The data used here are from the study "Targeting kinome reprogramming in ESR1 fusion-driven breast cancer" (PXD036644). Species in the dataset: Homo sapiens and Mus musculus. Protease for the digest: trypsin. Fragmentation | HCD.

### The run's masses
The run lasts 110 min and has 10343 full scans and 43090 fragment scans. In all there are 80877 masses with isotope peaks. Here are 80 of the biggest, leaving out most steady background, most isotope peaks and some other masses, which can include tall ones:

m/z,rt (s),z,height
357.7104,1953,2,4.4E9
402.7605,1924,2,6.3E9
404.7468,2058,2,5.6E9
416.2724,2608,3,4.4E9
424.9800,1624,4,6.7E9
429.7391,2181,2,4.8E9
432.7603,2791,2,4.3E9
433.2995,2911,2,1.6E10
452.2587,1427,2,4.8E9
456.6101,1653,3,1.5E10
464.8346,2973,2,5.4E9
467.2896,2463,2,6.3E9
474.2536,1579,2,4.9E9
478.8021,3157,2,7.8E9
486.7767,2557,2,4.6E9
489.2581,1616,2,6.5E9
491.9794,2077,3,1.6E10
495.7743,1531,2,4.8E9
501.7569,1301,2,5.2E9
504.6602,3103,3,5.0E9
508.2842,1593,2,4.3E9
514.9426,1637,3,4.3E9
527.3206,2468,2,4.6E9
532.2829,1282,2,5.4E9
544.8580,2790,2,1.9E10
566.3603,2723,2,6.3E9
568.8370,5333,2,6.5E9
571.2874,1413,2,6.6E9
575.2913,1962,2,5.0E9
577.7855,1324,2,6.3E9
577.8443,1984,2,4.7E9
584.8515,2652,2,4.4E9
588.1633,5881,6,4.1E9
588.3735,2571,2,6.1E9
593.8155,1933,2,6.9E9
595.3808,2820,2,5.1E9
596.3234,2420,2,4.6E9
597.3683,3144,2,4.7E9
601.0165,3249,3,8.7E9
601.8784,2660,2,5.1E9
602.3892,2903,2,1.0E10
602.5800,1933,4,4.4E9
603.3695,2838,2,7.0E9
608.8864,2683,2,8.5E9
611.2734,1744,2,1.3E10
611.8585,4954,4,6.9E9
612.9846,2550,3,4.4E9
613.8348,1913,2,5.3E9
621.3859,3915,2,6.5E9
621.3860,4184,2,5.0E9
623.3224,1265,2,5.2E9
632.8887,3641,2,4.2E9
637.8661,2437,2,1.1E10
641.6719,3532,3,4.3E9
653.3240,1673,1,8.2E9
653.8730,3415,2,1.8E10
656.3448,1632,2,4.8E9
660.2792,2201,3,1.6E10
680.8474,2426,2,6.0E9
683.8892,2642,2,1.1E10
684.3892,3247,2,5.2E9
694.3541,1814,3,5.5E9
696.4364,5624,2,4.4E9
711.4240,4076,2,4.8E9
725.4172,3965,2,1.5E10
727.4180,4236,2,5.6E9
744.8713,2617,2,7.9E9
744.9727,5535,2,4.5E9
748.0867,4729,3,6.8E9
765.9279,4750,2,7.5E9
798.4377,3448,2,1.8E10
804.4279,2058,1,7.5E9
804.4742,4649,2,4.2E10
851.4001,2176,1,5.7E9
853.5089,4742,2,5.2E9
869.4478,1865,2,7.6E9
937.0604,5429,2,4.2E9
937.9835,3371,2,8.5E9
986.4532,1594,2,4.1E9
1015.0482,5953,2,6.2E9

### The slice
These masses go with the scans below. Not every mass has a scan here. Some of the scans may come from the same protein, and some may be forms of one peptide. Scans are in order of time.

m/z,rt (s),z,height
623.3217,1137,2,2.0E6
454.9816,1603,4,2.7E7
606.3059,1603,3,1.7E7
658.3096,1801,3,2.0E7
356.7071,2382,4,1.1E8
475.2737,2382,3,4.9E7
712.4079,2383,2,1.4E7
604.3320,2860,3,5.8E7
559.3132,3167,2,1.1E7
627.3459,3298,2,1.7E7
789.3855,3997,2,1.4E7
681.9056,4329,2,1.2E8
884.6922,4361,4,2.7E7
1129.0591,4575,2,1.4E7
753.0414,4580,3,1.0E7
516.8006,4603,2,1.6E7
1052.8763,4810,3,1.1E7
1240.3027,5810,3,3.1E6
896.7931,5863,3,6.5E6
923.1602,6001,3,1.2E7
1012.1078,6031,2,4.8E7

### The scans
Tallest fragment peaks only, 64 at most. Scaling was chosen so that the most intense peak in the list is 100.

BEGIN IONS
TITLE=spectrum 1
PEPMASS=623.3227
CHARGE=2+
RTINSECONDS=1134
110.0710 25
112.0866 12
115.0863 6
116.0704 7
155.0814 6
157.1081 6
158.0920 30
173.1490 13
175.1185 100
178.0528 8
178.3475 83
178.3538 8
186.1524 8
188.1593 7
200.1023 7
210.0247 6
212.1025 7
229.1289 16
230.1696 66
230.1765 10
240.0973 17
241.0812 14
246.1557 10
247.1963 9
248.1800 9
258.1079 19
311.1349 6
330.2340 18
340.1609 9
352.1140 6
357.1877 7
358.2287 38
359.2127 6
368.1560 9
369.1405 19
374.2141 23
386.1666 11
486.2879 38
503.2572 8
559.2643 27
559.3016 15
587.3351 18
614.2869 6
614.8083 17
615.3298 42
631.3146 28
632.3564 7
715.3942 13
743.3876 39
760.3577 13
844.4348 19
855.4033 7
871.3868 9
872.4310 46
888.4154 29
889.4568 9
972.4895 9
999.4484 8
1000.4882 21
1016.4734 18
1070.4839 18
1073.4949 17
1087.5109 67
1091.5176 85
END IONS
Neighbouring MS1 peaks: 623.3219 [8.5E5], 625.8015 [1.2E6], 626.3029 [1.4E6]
Matched peaks: imm R-17 (112.09); y1-18 (157.11); y1-17 (158.09); y1 (175.12); QA internal (200.10); y2-17 (229.13); intact tag (230.17); QE-18 internal (240.10); y2 (246.16); QE internal (258.11); a1 (330.23); y3-17 (357.19); b1 (358.23); QEQ-18 internal (368.16); y3 (374.21); QEQ internal (386.17); b2 (486.29); y4 (503.26); a3 (587.34); y5-17 (614.29); parent-17^2 (614.81); b3 (615.33); y5 (631.31); a4 (715.39); b4 (743.39); y6 (760.36); a5 (844.43); b5-17 (855.40); y7-17 (871.39); b5 (872.43); y7 (888.42); a6 (972.49); b6 (1000.49)
Suggested sequence: [TMT6plex]-QQEQEQAR
Probability correct: 99%
Alternatives: none
Protein: Piezo-type mechanosensitive ion channel component 1 (PIEZO1, Q92508, Homo sapiens)

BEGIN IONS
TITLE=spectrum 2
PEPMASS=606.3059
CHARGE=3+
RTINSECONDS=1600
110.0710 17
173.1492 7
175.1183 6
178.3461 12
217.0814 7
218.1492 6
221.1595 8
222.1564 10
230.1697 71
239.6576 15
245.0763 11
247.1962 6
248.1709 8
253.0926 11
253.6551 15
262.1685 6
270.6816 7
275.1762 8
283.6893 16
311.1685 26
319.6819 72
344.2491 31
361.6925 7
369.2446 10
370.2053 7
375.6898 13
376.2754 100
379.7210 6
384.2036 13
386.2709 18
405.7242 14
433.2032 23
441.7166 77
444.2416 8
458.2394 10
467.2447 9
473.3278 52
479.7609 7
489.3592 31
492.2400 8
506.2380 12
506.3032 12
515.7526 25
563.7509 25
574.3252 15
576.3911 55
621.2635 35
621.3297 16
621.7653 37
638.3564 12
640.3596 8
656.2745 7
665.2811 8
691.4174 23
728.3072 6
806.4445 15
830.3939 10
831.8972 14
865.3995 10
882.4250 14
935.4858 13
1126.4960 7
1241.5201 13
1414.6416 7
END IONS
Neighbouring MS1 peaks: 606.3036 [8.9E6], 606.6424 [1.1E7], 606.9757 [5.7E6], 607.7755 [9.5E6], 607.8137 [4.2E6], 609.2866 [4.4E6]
Matched peaks: imm H (110.07); DE-28 internal (217.08); intact tag (230.17); DE internal (245.08); HD internal (253.09); b2-17^2 (253.66); b2^2 (262.17); b3-17^2 (311.17); b3^2 (319.68); b4-17^2 (375.69); y1 (376.28); b4^2 (384.20); b1 (386.27); b5-17^2 (433.20); b5^2 (441.72); y2 (489.36); b6^2 (506.24); b2-17 (506.30); b7^2 (563.75); y3 (576.39); b8^2 (621.26); b3-17 (621.33); b8^2 isotope (621.77); b3 (638.36); y4 (691.42); y5 (806.44); b5-17 (865.40); b5 (882.43); y6 (935.49); b7 (1126.50); b8 (1241.52)
Suggested sequence: [TMT6plex]-RHDEDEDDSLK[TMT6plex]
Probability correct: 99%
Alternatives: none
Protein: Protein furry homolog-like (FRYL, O94915, Homo sapiens)

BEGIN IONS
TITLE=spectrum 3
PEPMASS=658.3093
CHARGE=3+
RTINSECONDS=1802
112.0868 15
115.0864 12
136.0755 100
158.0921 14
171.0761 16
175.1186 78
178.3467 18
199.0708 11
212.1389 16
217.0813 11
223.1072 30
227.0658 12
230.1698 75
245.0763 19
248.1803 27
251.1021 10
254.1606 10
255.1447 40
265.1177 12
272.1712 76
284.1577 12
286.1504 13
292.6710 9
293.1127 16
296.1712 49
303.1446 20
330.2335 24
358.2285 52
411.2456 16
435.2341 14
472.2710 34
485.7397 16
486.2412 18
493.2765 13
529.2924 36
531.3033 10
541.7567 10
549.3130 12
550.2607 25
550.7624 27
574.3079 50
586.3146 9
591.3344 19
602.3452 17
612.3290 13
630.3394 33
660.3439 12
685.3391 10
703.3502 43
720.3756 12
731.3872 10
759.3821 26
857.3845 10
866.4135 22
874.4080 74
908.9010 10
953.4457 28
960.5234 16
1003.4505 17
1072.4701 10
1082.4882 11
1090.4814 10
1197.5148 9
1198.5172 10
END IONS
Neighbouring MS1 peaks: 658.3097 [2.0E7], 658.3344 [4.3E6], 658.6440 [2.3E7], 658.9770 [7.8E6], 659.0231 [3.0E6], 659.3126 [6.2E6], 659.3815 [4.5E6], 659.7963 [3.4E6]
Matched peaks: imm R-17 (112.09); imm Y (136.08); y1-17 (158.09); y1 (175.12); ES-18 internal (199.07); ES internal (217.08); SY-28 internal (223.11); ED-18 internal (227.07); intact tag (230.17); ED internal (245.08); SY internal (251.10); y2-18 (254.16); y2-17 (255.14); YE-28 internal (265.12); y2 (272.17); YE internal (293.11); y4^2 (296.17); a1 (330.23); b1 (358.23); y3-17 (411.25); b2 (472.27); y7^2 (485.74); y7^2 isotope (486.24); b3 (529.29); y8^2 (550.26); y8^2 isotope (550.76); y4-17 (574.31); y4 (591.33); a4 (602.35); b4-18 (612.33); b4 (630.34); y5-17 (703.35); y5 (720.38); a5 (731.39); b5 (759.38); b6-17 (857.38); y6-17 (866.41); b6 (874.41); y7-17 (953.45); b7 (1003.45); b8-18 (1072.47); y8-17 (1082.49); b8 (1090.48); y9-17 (1197.51); y9-17 isotope (1198.52)
Suggested sequence: [TMT6plex]-QNGTEDESYEYRPR
Probability correct: 99%
Alternatives: none
Protein: Protein furry homolog-like (FRYL, O94915, Homo sapiens)

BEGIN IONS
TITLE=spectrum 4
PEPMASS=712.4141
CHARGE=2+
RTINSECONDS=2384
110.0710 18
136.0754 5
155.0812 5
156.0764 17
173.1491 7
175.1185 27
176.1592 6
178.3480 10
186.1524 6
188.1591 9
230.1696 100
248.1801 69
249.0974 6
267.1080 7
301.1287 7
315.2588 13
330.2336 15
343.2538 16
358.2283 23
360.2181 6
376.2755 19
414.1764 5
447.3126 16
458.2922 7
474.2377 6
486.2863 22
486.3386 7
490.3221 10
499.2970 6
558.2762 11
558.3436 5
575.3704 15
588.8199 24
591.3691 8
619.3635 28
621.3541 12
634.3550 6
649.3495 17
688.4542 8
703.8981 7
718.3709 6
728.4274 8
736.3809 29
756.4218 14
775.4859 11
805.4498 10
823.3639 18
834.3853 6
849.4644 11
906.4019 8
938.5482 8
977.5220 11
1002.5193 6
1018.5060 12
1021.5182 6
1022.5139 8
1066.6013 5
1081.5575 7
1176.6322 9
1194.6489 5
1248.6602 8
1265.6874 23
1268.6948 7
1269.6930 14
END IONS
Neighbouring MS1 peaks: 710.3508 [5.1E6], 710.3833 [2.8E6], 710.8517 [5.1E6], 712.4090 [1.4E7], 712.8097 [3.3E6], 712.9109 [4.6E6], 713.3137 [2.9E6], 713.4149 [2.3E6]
Matched peaks: imm Y (136.08); intact tag (230.17); a1 (330.23); b1 (358.23); y1 (376.28); y2 (447.31); a2 (458.29); b2 (486.29); y3-17 (558.34); y3 (575.37); a3 (621.35); b3 (649.35); y4 (688.45); parent-17^2 (703.90); b4-18 (718.37); b4 (736.38); y5 (775.49); b5 (849.46); y6 (938.55); b6 (977.52); y7 (1066.60)
Suggested sequence: [TMT6plex]-QQYSIQAK[TMT6plex]
Probability correct: 99%
Alternatives: none
Protein: Pleckstrin homology domain-containing family G member 3 (PLEKHG3, A1L390, Homo sapiens)

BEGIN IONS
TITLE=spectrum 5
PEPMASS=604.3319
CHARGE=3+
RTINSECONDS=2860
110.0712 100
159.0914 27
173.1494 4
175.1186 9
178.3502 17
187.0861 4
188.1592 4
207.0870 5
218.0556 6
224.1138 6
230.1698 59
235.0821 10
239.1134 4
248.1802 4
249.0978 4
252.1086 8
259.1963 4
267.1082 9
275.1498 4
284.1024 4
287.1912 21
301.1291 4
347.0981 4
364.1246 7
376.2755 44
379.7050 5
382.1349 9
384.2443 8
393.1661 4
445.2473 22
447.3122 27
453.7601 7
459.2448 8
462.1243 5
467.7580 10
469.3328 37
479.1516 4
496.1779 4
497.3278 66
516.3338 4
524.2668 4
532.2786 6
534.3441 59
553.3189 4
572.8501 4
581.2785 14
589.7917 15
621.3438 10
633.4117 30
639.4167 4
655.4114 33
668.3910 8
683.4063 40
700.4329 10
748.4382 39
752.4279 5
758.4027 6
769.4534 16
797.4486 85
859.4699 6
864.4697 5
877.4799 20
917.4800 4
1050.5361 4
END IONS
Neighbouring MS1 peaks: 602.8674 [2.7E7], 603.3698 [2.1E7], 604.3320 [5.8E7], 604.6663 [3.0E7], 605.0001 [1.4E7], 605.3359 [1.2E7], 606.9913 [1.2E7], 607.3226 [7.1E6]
Matched peaks: imm H (110.07); imm W (159.09); NH-28 internal (224.11); intact tag (230.17); HE-28 internal (239.11); HE-18 internal (249.10); NH internal (252.11); a1 (259.20); HE internal (267.11); b1 (287.19); WN internal (301.13); HED-18 internal (364.12); y1 (376.28); HED internal (382.13); b2 (384.24); y2 (447.31); b6-17^2 (459.24); b6^2 (467.76); a3 (469.33); NHED internal (496.18); b3 (497.33); y3-18 (516.33); b7^2 (532.28); y3 (534.34); b8-17^2 (581.28); b8^2 (589.79); y4 (633.41); a4 (655.41); b4 (683.41); y5 (748.44); a5 (769.45); b5 (797.45); y6-18 (859.47); y6 (877.48); b6-17 (917.48)
Suggested sequence: [TMT6plex]-GPLWNHEDVSAK[TMT6plex]
Probability correct: 99%
Alternatives: none
Protein: Protein furry homolog-like (FRYL, O94915, Homo sapiens)

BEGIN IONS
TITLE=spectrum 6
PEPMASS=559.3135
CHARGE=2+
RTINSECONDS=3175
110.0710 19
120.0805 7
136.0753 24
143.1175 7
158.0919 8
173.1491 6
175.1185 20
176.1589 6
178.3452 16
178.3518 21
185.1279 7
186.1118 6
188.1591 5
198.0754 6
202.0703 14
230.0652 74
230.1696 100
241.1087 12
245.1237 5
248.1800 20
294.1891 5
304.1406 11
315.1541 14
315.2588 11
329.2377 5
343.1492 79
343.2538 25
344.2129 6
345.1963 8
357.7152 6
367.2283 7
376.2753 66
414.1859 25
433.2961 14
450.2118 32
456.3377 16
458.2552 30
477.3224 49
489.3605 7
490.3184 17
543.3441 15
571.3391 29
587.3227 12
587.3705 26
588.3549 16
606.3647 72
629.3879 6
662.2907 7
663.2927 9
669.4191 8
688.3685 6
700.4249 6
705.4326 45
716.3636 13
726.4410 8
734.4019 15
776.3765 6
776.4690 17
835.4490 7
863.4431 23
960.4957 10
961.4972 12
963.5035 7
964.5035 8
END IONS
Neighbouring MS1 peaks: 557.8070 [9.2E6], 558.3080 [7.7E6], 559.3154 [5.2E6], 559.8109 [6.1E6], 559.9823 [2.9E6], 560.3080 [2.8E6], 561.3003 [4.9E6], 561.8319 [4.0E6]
Matched peaks: y1-17 (158.09); y1 (175.12); intact tag (230.17); y2-17 (245.12); a1 (315.26); b1 (343.25); y4 (450.21); b2 (456.34); y6 (662.29)
Suggested sequence: [TMT6plex]-LIPDGMSR
Probability correct: 90%
Alternatives: none
Protein: Protein furry homolog-like (FRYL, O94915, Homo sapiens)

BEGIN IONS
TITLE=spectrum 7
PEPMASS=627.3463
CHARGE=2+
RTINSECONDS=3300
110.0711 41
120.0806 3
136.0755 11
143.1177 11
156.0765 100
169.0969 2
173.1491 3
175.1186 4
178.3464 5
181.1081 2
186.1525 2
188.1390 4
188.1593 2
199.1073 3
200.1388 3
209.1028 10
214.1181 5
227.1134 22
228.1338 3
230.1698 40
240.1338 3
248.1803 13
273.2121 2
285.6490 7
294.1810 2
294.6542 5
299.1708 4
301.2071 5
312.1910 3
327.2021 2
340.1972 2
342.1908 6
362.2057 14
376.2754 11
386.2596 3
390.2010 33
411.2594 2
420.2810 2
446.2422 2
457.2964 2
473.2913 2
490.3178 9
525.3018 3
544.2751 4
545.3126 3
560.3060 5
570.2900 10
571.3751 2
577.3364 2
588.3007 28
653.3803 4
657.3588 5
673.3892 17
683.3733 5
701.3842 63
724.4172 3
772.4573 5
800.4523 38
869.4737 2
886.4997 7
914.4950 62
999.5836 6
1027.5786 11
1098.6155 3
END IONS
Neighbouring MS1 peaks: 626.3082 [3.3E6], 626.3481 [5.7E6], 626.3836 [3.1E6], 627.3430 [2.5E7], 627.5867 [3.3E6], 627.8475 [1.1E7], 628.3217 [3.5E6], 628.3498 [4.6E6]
Matched peaks: imm H (110.07); y1 (156.08); PT internal (199.11); NL-28 internal (200.14); y2-18 (209.10); VN internal (214.12); y2 (227.11); NL internal (228.13); intact tag (230.17); PTL-18 internal (294.18); NLA internal (299.17); PTL internal (312.19); LVN internal (327.20); y3 (340.20); a1 (362.21); b1 (390.20); PTLV internal (411.26); PTLVN internal (525.30); a3 (560.31); b3-18 (570.29); b3 (588.30); a4 (673.39); b4-18 (683.37); b4 (701.38); a5 (772.46); b5 (800.45); a6 (886.50); b6 (914.50); a7 (999.58); b7 (1027.58); b8 (1098.62)
Suggested sequence: [TMT6plex]-C[Carbamidomethyl]PTLVNLAH
Probability correct: 99%
Alternatives: none
Protein: Protein furry homolog-like (FRYL, O94915, Homo sapiens)

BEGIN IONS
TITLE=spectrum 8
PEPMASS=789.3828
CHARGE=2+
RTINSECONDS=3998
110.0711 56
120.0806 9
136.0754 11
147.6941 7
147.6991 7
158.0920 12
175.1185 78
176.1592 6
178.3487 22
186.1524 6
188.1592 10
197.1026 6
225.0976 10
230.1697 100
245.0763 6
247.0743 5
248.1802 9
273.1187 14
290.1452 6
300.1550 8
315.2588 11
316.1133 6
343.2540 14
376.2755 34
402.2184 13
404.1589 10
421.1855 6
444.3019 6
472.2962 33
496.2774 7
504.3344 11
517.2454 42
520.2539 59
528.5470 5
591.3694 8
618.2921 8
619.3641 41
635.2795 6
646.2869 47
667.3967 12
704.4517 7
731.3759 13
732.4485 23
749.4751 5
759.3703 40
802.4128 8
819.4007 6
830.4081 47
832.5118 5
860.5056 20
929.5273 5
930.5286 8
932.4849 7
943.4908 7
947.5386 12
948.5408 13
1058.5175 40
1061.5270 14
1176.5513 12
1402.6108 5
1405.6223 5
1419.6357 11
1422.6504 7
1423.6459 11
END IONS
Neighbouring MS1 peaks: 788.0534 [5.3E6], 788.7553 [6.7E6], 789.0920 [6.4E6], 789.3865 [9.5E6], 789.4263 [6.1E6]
Matched peaks: y1-17 (158.09); y1 (175.12); intact tag (230.17); DE internal (245.08); MD internal (247.07); y2-17 (273.12); y2 (290.15); AID internal (300.16); b2 (402.22); y3-17 (404.16); y3 (421.19); b3 (517.25); y4 (520.25); a4 (618.29); y5 (635.28); b4 (646.29); a5 (731.38); b5 (759.37); a6 (802.41); y7 (819.40); b6 (830.41); y8 (932.48); b7 (943.49); b8 (1058.52); y9 (1061.53); y10 (1176.55)
Suggested sequence: [TMT6plex]-GDDELAIDVMDR
Probability correct: 99%
Alternatives: none
Protein: Protein furry homolog-like (FRYL, O94915, Homo sapiens)
Likely interfering peptide: [TMT6plex]-IEFLQSHENQEIYQK[TMT6plex], 3+, precursor 788.76. Ions: y1 (376.28); b2 (472.30); y2 (504.33); b3 (619.36); y3 (667.40); b4 (732.45); b5 (860.51); b6 (947.54)

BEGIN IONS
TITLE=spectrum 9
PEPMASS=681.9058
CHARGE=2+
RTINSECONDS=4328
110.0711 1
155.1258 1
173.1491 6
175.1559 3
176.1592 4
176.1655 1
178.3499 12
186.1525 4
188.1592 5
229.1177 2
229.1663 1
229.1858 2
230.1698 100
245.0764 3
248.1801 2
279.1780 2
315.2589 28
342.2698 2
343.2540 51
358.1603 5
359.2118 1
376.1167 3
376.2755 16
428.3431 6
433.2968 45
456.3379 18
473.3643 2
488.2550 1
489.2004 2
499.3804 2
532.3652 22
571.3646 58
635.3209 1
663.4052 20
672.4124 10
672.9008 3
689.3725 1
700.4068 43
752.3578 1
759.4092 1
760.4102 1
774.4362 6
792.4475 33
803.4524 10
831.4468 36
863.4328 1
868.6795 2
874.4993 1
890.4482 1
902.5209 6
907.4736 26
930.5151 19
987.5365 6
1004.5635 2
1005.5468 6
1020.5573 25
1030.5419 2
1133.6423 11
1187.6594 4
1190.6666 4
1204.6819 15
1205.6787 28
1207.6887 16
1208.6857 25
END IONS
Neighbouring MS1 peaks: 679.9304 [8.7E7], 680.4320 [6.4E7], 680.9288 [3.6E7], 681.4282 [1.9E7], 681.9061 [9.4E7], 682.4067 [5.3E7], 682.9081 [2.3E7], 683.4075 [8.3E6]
Matched peaks: ID internal (229.12); intact tag (230.17); DE internal (245.08); a1 (315.26); b1 (343.25); IDE internal (358.16); DEM internal (376.12); y1 (376.28); a2 (428.34); y2 (433.30); b2 (456.34); IDEM internal (489.20); y3 (532.37); b3 (571.36); y4 (663.41); a4 (672.41); parent-18^2 (672.90); b4 (700.41); y5-18 (774.44); y5 (792.45); a5 (803.45); b5 (831.45); y6-17 (890.45); a6 (902.52); y6 (907.47); b6 (930.52); b7 (987.54); y7 (1020.56)
Suggested sequence: [TMT6plex]-LIDEMVGK[TMT6plex]
Probability correct: 99%
Alternatives: none
Protein: Protein XRP2 (RP2, O75695, Homo sapiens)

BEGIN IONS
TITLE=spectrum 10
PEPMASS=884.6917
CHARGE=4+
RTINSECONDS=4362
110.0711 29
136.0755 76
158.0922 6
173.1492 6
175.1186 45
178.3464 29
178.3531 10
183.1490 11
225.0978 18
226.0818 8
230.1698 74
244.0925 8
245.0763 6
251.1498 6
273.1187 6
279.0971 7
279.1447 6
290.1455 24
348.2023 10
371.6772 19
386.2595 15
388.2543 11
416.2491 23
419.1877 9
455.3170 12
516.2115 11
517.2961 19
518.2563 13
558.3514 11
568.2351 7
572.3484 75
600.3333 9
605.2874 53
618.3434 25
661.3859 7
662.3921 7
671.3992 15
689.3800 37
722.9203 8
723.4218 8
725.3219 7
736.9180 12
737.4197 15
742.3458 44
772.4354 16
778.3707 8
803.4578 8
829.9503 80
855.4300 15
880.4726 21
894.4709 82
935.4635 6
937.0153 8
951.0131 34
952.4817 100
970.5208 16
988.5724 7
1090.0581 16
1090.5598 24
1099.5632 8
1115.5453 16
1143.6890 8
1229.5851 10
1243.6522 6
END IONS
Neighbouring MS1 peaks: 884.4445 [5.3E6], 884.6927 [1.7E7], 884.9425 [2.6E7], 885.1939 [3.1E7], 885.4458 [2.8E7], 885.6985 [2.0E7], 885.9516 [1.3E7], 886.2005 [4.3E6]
Matched peaks: imm H (110.07); imm Y (136.08); y1-17 (158.09); y1 (175.12); HS internal (225.10); intact tag (230.17); DQ internal (244.09); DE internal (245.08); IH internal (251.15); y2-17 (273.12); YD internal (279.10); y2 (290.15); PIH internal (348.20); y6^2 (371.68); a1 (388.25); b1 (416.25); y3 (419.19); PK[TMT6plex] internal (455.32); PTMAD internal (516.21); b2 (517.30); y4 (518.26); b6^2 (572.35); b3-18 (600.33); y5 (605.29); b3 (618.34); a4 (661.39); b8-18^2 (662.39); b8^2 (671.40); b4 (689.38); y6-17 (725.32); b9^2 (736.92); b9^2 isotope (737.42); y6 (742.35); b10^2 (772.44); b11^2 (829.95); y7 (855.43); b12^2 (894.47); y8-17 (935.46); b13^2 (951.01); y8 (952.48); b15^2 (1090.06); b15^2 isotope (1090.56); y9 (1115.55); b6 (1143.69); y10 (1229.59)
Suggested sequence: [TMT6plex]-WTTAPK[TMT6plex]PTMADELYDQNYPIHSVEDR
Probability correct: 90%
Alternatives: [TMT6plex]-WTTAPK[TMT6plex]PTMADELYNQDYPIHSVEDR (5%)
More than one peptide fits the precursor and some of the fragments.
Protein: Glycine amidinotransferase, mitochondrial (Gatm, Q9D964, Mus musculus)

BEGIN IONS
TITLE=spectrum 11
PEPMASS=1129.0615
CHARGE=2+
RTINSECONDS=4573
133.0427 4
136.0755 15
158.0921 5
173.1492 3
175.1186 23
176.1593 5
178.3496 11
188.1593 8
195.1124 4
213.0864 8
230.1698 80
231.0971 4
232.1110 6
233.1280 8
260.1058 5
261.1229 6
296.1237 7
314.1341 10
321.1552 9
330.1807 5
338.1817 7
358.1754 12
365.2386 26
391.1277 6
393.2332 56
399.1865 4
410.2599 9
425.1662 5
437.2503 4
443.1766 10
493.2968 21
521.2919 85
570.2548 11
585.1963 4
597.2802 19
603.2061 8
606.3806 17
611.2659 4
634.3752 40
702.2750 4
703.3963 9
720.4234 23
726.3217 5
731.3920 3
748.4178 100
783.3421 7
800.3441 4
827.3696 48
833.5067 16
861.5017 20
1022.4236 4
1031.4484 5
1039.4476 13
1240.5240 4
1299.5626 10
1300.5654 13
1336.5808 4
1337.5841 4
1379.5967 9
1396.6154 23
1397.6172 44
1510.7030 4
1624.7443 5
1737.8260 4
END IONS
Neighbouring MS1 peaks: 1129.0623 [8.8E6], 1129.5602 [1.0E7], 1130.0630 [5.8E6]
Matched peaks: imm C(cam) (133.04); imm Y (136.08); y1-17 (158.09); y1 (175.12); PP internal (195.11); PD internal (213.09); intact tag (230.17); TE internal (231.10); C[Carbamidomethyl]V-28 internal (232.11); PY-28 internal (233.13); C[Carbamidomethyl]V internal (260.11); PY internal (261.12); PDT-18 internal (296.12); PDT internal (314.13); y2-17 (321.16); y2 (338.18); PPY internal (358.18); a1 (365.24); TEC[Carbamidomethyl] internal (391.13); b1 (393.23); y3 (437.25); PDTE internal (443.18); a2 (493.30); b2 (521.29); PPYPD internal (570.25); y4 (597.28); PDTEC[Carbamidomethyl] internal (603.21); a3 (606.38); b3 (634.38); PDTEC[Carbamidomethyl]V internal (702.28); a4 (720.42); y5 (726.32); b4-17 (731.39); b4 (748.42); y6 (827.37); a5 (833.51); b5 (861.50); y8-17 (1022.42); y8 (1039.45); y10 (1299.56); y10 isotope (1300.57); y11-17 (1379.60); y11 (1396.62)
Suggested sequence: [TMT6plex]-YQLNLPPYPDTEC[Carbamidomethyl]VYR
Probability correct: 99%
Alternatives: none
Protein: NAD(P)H-hydrate epimerase (NAXE, Q8NCW5, Homo sapiens)

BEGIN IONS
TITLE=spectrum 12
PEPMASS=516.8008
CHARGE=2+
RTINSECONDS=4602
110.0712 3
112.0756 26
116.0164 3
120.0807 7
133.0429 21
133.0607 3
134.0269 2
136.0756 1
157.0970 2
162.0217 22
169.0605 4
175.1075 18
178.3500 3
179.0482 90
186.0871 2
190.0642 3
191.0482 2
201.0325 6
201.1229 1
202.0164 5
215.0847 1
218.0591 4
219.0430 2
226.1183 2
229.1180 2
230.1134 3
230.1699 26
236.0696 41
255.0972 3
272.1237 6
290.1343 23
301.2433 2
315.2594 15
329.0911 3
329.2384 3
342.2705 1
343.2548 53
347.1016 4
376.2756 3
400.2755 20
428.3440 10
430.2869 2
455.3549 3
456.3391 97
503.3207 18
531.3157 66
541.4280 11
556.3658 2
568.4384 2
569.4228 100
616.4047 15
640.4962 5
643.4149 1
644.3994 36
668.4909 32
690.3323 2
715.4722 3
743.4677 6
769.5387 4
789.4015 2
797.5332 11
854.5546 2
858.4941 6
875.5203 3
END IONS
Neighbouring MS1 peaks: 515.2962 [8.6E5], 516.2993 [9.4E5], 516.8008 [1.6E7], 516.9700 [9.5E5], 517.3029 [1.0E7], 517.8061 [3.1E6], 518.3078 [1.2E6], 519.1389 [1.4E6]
Matched peaks: nothing assigned
Suggested sequence: not identified

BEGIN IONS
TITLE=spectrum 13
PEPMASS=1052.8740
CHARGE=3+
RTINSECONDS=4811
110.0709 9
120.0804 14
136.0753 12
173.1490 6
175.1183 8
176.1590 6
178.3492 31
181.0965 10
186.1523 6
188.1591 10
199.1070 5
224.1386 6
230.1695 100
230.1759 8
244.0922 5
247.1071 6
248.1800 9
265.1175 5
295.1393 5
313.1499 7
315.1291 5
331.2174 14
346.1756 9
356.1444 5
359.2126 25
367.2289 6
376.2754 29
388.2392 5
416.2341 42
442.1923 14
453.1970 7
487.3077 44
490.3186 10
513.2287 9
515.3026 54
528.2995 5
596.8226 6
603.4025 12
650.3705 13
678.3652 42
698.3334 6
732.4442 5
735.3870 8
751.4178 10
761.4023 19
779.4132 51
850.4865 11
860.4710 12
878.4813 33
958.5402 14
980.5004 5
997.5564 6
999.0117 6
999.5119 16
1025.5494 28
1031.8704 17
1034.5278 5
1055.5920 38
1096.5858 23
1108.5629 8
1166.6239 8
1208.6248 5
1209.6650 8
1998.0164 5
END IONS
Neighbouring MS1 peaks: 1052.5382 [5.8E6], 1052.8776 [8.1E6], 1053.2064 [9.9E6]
Matched peaks: imm F (120.08); imm Y (136.08); PT-18 internal (181.10); PT internal (199.11); intact tag (230.17); NE internal (244.09); YT-18 internal (247.11); YT internal (265.12); PTN-18 internal (295.14); PTN internal (313.15); NEA internal (315.13); a1 (331.22); PEE internal (356.14); b1 (359.21); y1 (376.28); a2 (388.24); b2 (416.23); PTNE internal (442.19); PPEE internal (453.20); a3 (487.31); y2 (490.32); PTNEA internal (513.23); b3 (515.30); y7^2 (528.30); y3 (603.40); a4 (650.37); b4 (678.37); y4 (732.44); a5 (751.42); b5-18 (761.40); b5 (779.41); a6 (850.49); b6-18 (860.47); b6 (878.48); y6 (958.54); a7 (997.56); b7 (1025.55); y7 (1055.59); b8 (1096.59); y9-64 (1209.67)
Suggested sequence: [TMT6plex]-EGVYTVFAPTNEAFQAM[Oxidation]PPEELNK[TMT6plex]
Probability correct: 90%
Alternatives: none
Protein: Transforming growth factor-beta-induced protein ig-h3 (Tgfbi, P82198, Mus musculus)

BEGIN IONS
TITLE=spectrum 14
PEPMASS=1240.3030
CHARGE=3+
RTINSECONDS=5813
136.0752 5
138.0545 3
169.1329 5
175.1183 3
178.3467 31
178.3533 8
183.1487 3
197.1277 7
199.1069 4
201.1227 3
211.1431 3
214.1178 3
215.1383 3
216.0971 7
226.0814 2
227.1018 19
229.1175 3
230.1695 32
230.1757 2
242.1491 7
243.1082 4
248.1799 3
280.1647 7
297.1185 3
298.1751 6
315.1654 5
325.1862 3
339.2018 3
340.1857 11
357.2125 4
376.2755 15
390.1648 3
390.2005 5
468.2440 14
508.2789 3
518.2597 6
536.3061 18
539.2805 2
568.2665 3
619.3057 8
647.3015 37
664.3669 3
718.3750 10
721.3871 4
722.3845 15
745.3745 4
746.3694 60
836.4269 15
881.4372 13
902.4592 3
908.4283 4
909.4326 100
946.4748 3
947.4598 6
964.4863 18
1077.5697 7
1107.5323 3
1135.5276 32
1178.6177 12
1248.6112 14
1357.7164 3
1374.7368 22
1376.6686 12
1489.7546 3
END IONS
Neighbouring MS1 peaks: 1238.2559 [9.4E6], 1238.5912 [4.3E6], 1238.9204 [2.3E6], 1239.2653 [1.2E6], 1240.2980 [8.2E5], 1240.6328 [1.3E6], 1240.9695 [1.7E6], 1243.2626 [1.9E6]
Matched peaks: imm Y (136.08); PV-28 internal (169.13); PV internal (197.13); PE-28 internal (199.11); VT internal (201.12); NV internal (214.12); IT internal (215.14); TN internal (216.10); PE internal (227.10); EV internal (229.12); intact tag (230.17); LQ internal (242.15); NQ internal (243.11); PVT-18 internal (280.16); PVT internal (298.18); TNV internal (315.17); QPV internal (325.19); PEL internal (340.19); y1 (376.28); YPE internal (390.16); b1 (390.20); PELQ internal (468.24); b2 (518.26); y2 (536.31); a3 (619.31); b3 (647.30); a4 (718.38); y3 (722.38); b4 (746.37); y4 (836.43); a5 (881.44); b5 (909.43); y5-17 (947.46); y5 (964.49); y6 (1077.57); a7 (1107.53); b7 (1135.53); y7 (1178.62); b8 (1248.61); y9-17 (1357.72); y9 (1374.74); b9 (1376.67); b10 (1489.75)
Suggested sequence: [TMT6plex]-C[Carbamidomethyl]QEVYPELQITNVVEANQPVTIQNWC[Carbamidomethyl]K[TMT6plex]
Probability correct: 99%
Alternatives: none
Protein: Amyloid-beta precursor protein (APP, P05067, Homo sapiens)

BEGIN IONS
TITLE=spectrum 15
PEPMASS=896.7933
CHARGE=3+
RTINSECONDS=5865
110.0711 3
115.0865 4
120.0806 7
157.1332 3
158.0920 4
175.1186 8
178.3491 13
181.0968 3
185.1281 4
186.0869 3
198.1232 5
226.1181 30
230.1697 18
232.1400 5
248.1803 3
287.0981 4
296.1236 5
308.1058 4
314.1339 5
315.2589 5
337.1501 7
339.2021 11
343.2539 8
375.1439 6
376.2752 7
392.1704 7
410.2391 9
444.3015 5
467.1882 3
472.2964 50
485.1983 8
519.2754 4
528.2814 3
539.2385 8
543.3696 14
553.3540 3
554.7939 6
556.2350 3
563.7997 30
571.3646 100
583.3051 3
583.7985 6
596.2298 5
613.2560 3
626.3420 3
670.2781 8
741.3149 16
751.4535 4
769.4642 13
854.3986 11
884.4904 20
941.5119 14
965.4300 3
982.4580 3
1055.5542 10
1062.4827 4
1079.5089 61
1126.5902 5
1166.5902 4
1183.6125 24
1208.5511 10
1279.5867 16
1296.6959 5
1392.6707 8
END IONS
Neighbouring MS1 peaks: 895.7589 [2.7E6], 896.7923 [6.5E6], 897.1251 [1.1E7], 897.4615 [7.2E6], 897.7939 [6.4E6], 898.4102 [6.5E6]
Matched peaks: imm F (120.08); LA-28 internal (157.13); y1-17 (158.09); y1 (175.12); LA internal (185.13); NA internal (186.09); PQ-28 internal (198.12); PQ internal (226.12); intact tag (230.17); y2 (232.14); DGN internal (287.10); PTD-18 internal (296.12); FC[Carbamidomethyl] internal (308.11); PTD internal (314.13); a1 (315.26); PQI internal (339.20); b1 (343.25); y3-17 (375.14); y3 (392.17); PQIA internal (410.24); a2 (444.30); b2 (472.30); PTDGN internal (485.20); y4 (539.24); a3 (543.37); b3-18 (553.35); PTDGNA internal (556.24); b3 (571.36); y5 (670.28); y6 (741.31); b5-18 (751.45); b5 (769.46); y7 (854.40); b6 (884.49); b7 (941.51); y8-17 (965.43); y8 (982.46); b8 (1055.55); y9-17 (1062.48); y9 (1079.51); b9 (1126.59); b10-17 (1166.59); b10 (1183.61); y10 (1208.55); y11 (1279.59); b11 (1296.70); y12 (1392.67)
Suggested sequence: [TMT6plex]-LEVPTDGNAGLLAEPQIAMFC[Carbamidomethyl]GR
Probability correct: 99%
Alternatives: none
Protein: Amyloid-beta precursor protein (APP, P05067, Homo sapiens)

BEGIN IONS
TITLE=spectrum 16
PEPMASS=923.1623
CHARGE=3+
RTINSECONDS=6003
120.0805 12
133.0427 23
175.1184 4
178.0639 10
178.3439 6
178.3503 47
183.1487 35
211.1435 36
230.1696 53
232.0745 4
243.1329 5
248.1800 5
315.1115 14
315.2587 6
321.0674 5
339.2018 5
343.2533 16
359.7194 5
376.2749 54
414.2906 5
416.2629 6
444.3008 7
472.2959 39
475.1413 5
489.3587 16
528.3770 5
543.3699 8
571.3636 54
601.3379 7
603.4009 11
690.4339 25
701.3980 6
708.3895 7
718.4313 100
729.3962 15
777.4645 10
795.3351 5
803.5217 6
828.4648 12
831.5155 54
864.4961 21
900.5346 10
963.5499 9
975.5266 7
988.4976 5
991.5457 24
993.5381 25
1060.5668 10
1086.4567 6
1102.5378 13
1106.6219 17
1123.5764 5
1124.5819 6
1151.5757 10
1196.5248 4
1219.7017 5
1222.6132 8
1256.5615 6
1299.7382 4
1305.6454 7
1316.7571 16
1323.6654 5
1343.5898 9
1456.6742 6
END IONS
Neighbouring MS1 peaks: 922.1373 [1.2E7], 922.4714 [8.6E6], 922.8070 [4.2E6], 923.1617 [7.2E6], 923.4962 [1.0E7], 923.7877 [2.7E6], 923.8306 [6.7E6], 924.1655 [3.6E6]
Matched peaks: imm F (120.08); imm C(cam) (133.04); PI-28 internal (183.15); PI internal (211.14); intact tag (230.17); C[Carbamidomethyl]A internal (232.07); IE internal (243.13); a1 (315.26); C[Carbamidomethyl]C[Carbamidomethyl] internal (321.07); QPI internal (339.20); b1 (343.25); y1 (376.27); a2 (444.30); b2 (472.30); y2 (489.36); a3 (543.37); b3 (571.36); y3 (603.40); y4 (690.43); b4 (718.43); y5 (777.46); a5 (803.52); b5 (831.52); y6 (864.50); a6 (963.55); y7-18 (975.53); b6 (991.55); y7 (993.54); y8 (1106.62); a7 (1123.58); a7 isotope (1124.58); b7 (1151.58); y9 (1219.70); b8 (1222.61); y10-17 (1299.74); b9-18 (1305.65); y10 (1316.76); b9 (1323.67)
Suggested sequence: [TMT6plex]-LEVFLC[Carbamidomethyl]C[Carbamidomethyl]ATQPIIESSSNIK[TMT6plex]
Probability correct: 99%
Alternatives: none
Protein: Protein XRP2 (RP2, O75695, Homo sapiens)

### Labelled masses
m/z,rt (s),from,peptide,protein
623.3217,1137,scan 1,[TMT6plex]-QQEQEQAR,PIEZO1
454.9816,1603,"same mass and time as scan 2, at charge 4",[TMT6plex]-RHDEDEDDSLK[TMT6plex],FRYL
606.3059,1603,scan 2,[TMT6plex]-RHDEDEDDSLK[TMT6plex],FRYL
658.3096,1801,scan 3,[TMT6plex]-QNGTEDESYEYRPR,FRYL
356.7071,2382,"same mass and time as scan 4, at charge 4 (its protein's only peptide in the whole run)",[TMT6plex]-QQYSIQAK[TMT6plex],PLEKHG3 (rests on one peptide)
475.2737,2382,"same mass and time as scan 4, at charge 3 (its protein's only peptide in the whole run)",[TMT6plex]-QQYSIQAK[TMT6plex],PLEKHG3 (rests on one peptide)
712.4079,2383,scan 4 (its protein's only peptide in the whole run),[TMT6plex]-QQYSIQAK[TMT6plex],PLEKHG3 (rests on one peptide)
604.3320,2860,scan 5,[TMT6plex]-GPLWNHEDVSAK[TMT6plex],FRYL
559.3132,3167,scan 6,[TMT6plex]-LIPDGMSR,FRYL
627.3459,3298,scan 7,[TMT6plex]-C[Carbamidomethyl]PTLVNLAH,FRYL
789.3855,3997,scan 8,[TMT6plex]-GDDELAIDVMDR,FRYL
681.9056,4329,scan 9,[TMT6plex]-LIDEMVGK[TMT6plex],RP2
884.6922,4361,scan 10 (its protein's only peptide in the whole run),[TMT6plex]-WTTAPK[TMT6plex]PTMADELYDQNYPIHSVEDR,Gatm (rests on one peptide)
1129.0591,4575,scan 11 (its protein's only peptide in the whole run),[TMT6plex]-YQLNLPPYPDTEC[Carbamidomethyl]VYR,NAXE (rests on one peptide)
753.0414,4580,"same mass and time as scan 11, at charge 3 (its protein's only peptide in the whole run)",[TMT6plex]-YQLNLPPYPDTEC[Carbamidomethyl]VYR,NAXE (rests on one peptide)
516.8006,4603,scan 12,unlabelled,-
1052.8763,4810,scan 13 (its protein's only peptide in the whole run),[TMT6plex]-EGVYTVFAPTNEAFQAM[Oxidation]PPEELNK[TMT6plex],Tgfbi (rests on one peptide)
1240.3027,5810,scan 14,[TMT6plex]-C[Carbamidomethyl]QEVYPELQITNVVEANQPVTIQNWC[Carbamidomethyl]K[TMT6plex],APP
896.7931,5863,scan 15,[TMT6plex]-LEVPTDGNAGLLAEPQIAMFC[Carbamidomethyl]GR,APP
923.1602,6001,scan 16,[TMT6plex]-LEVFLC[Carbamidomethyl]C[Carbamidomethyl]ATQPIIESSSNIK[TMT6plex],RP2
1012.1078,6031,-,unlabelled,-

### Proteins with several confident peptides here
- Scans 2, 3, 5, 6, 7 and 8: 6 peptides of Protein furry homolog-like (FRYL, O94915, Homo sapiens). These scans cover residues 85-98, 567-574, 725-736, 1329-1339, 1763-1774 and 2138-2146 of its 3013 residues.
- Scans 9 and 16: 2 peptides of Protein XRP2 (RP2, O75695, Homo sapiens). These scans cover residues 125-144 and 253-260 of its 350 residues.
- Scans 14 and 15: 2 peptides of Amyloid-beta precursor protein (APP, P05067, Homo sapiens). These scans cover residues 18-40 and 73-99 of its 770 residues.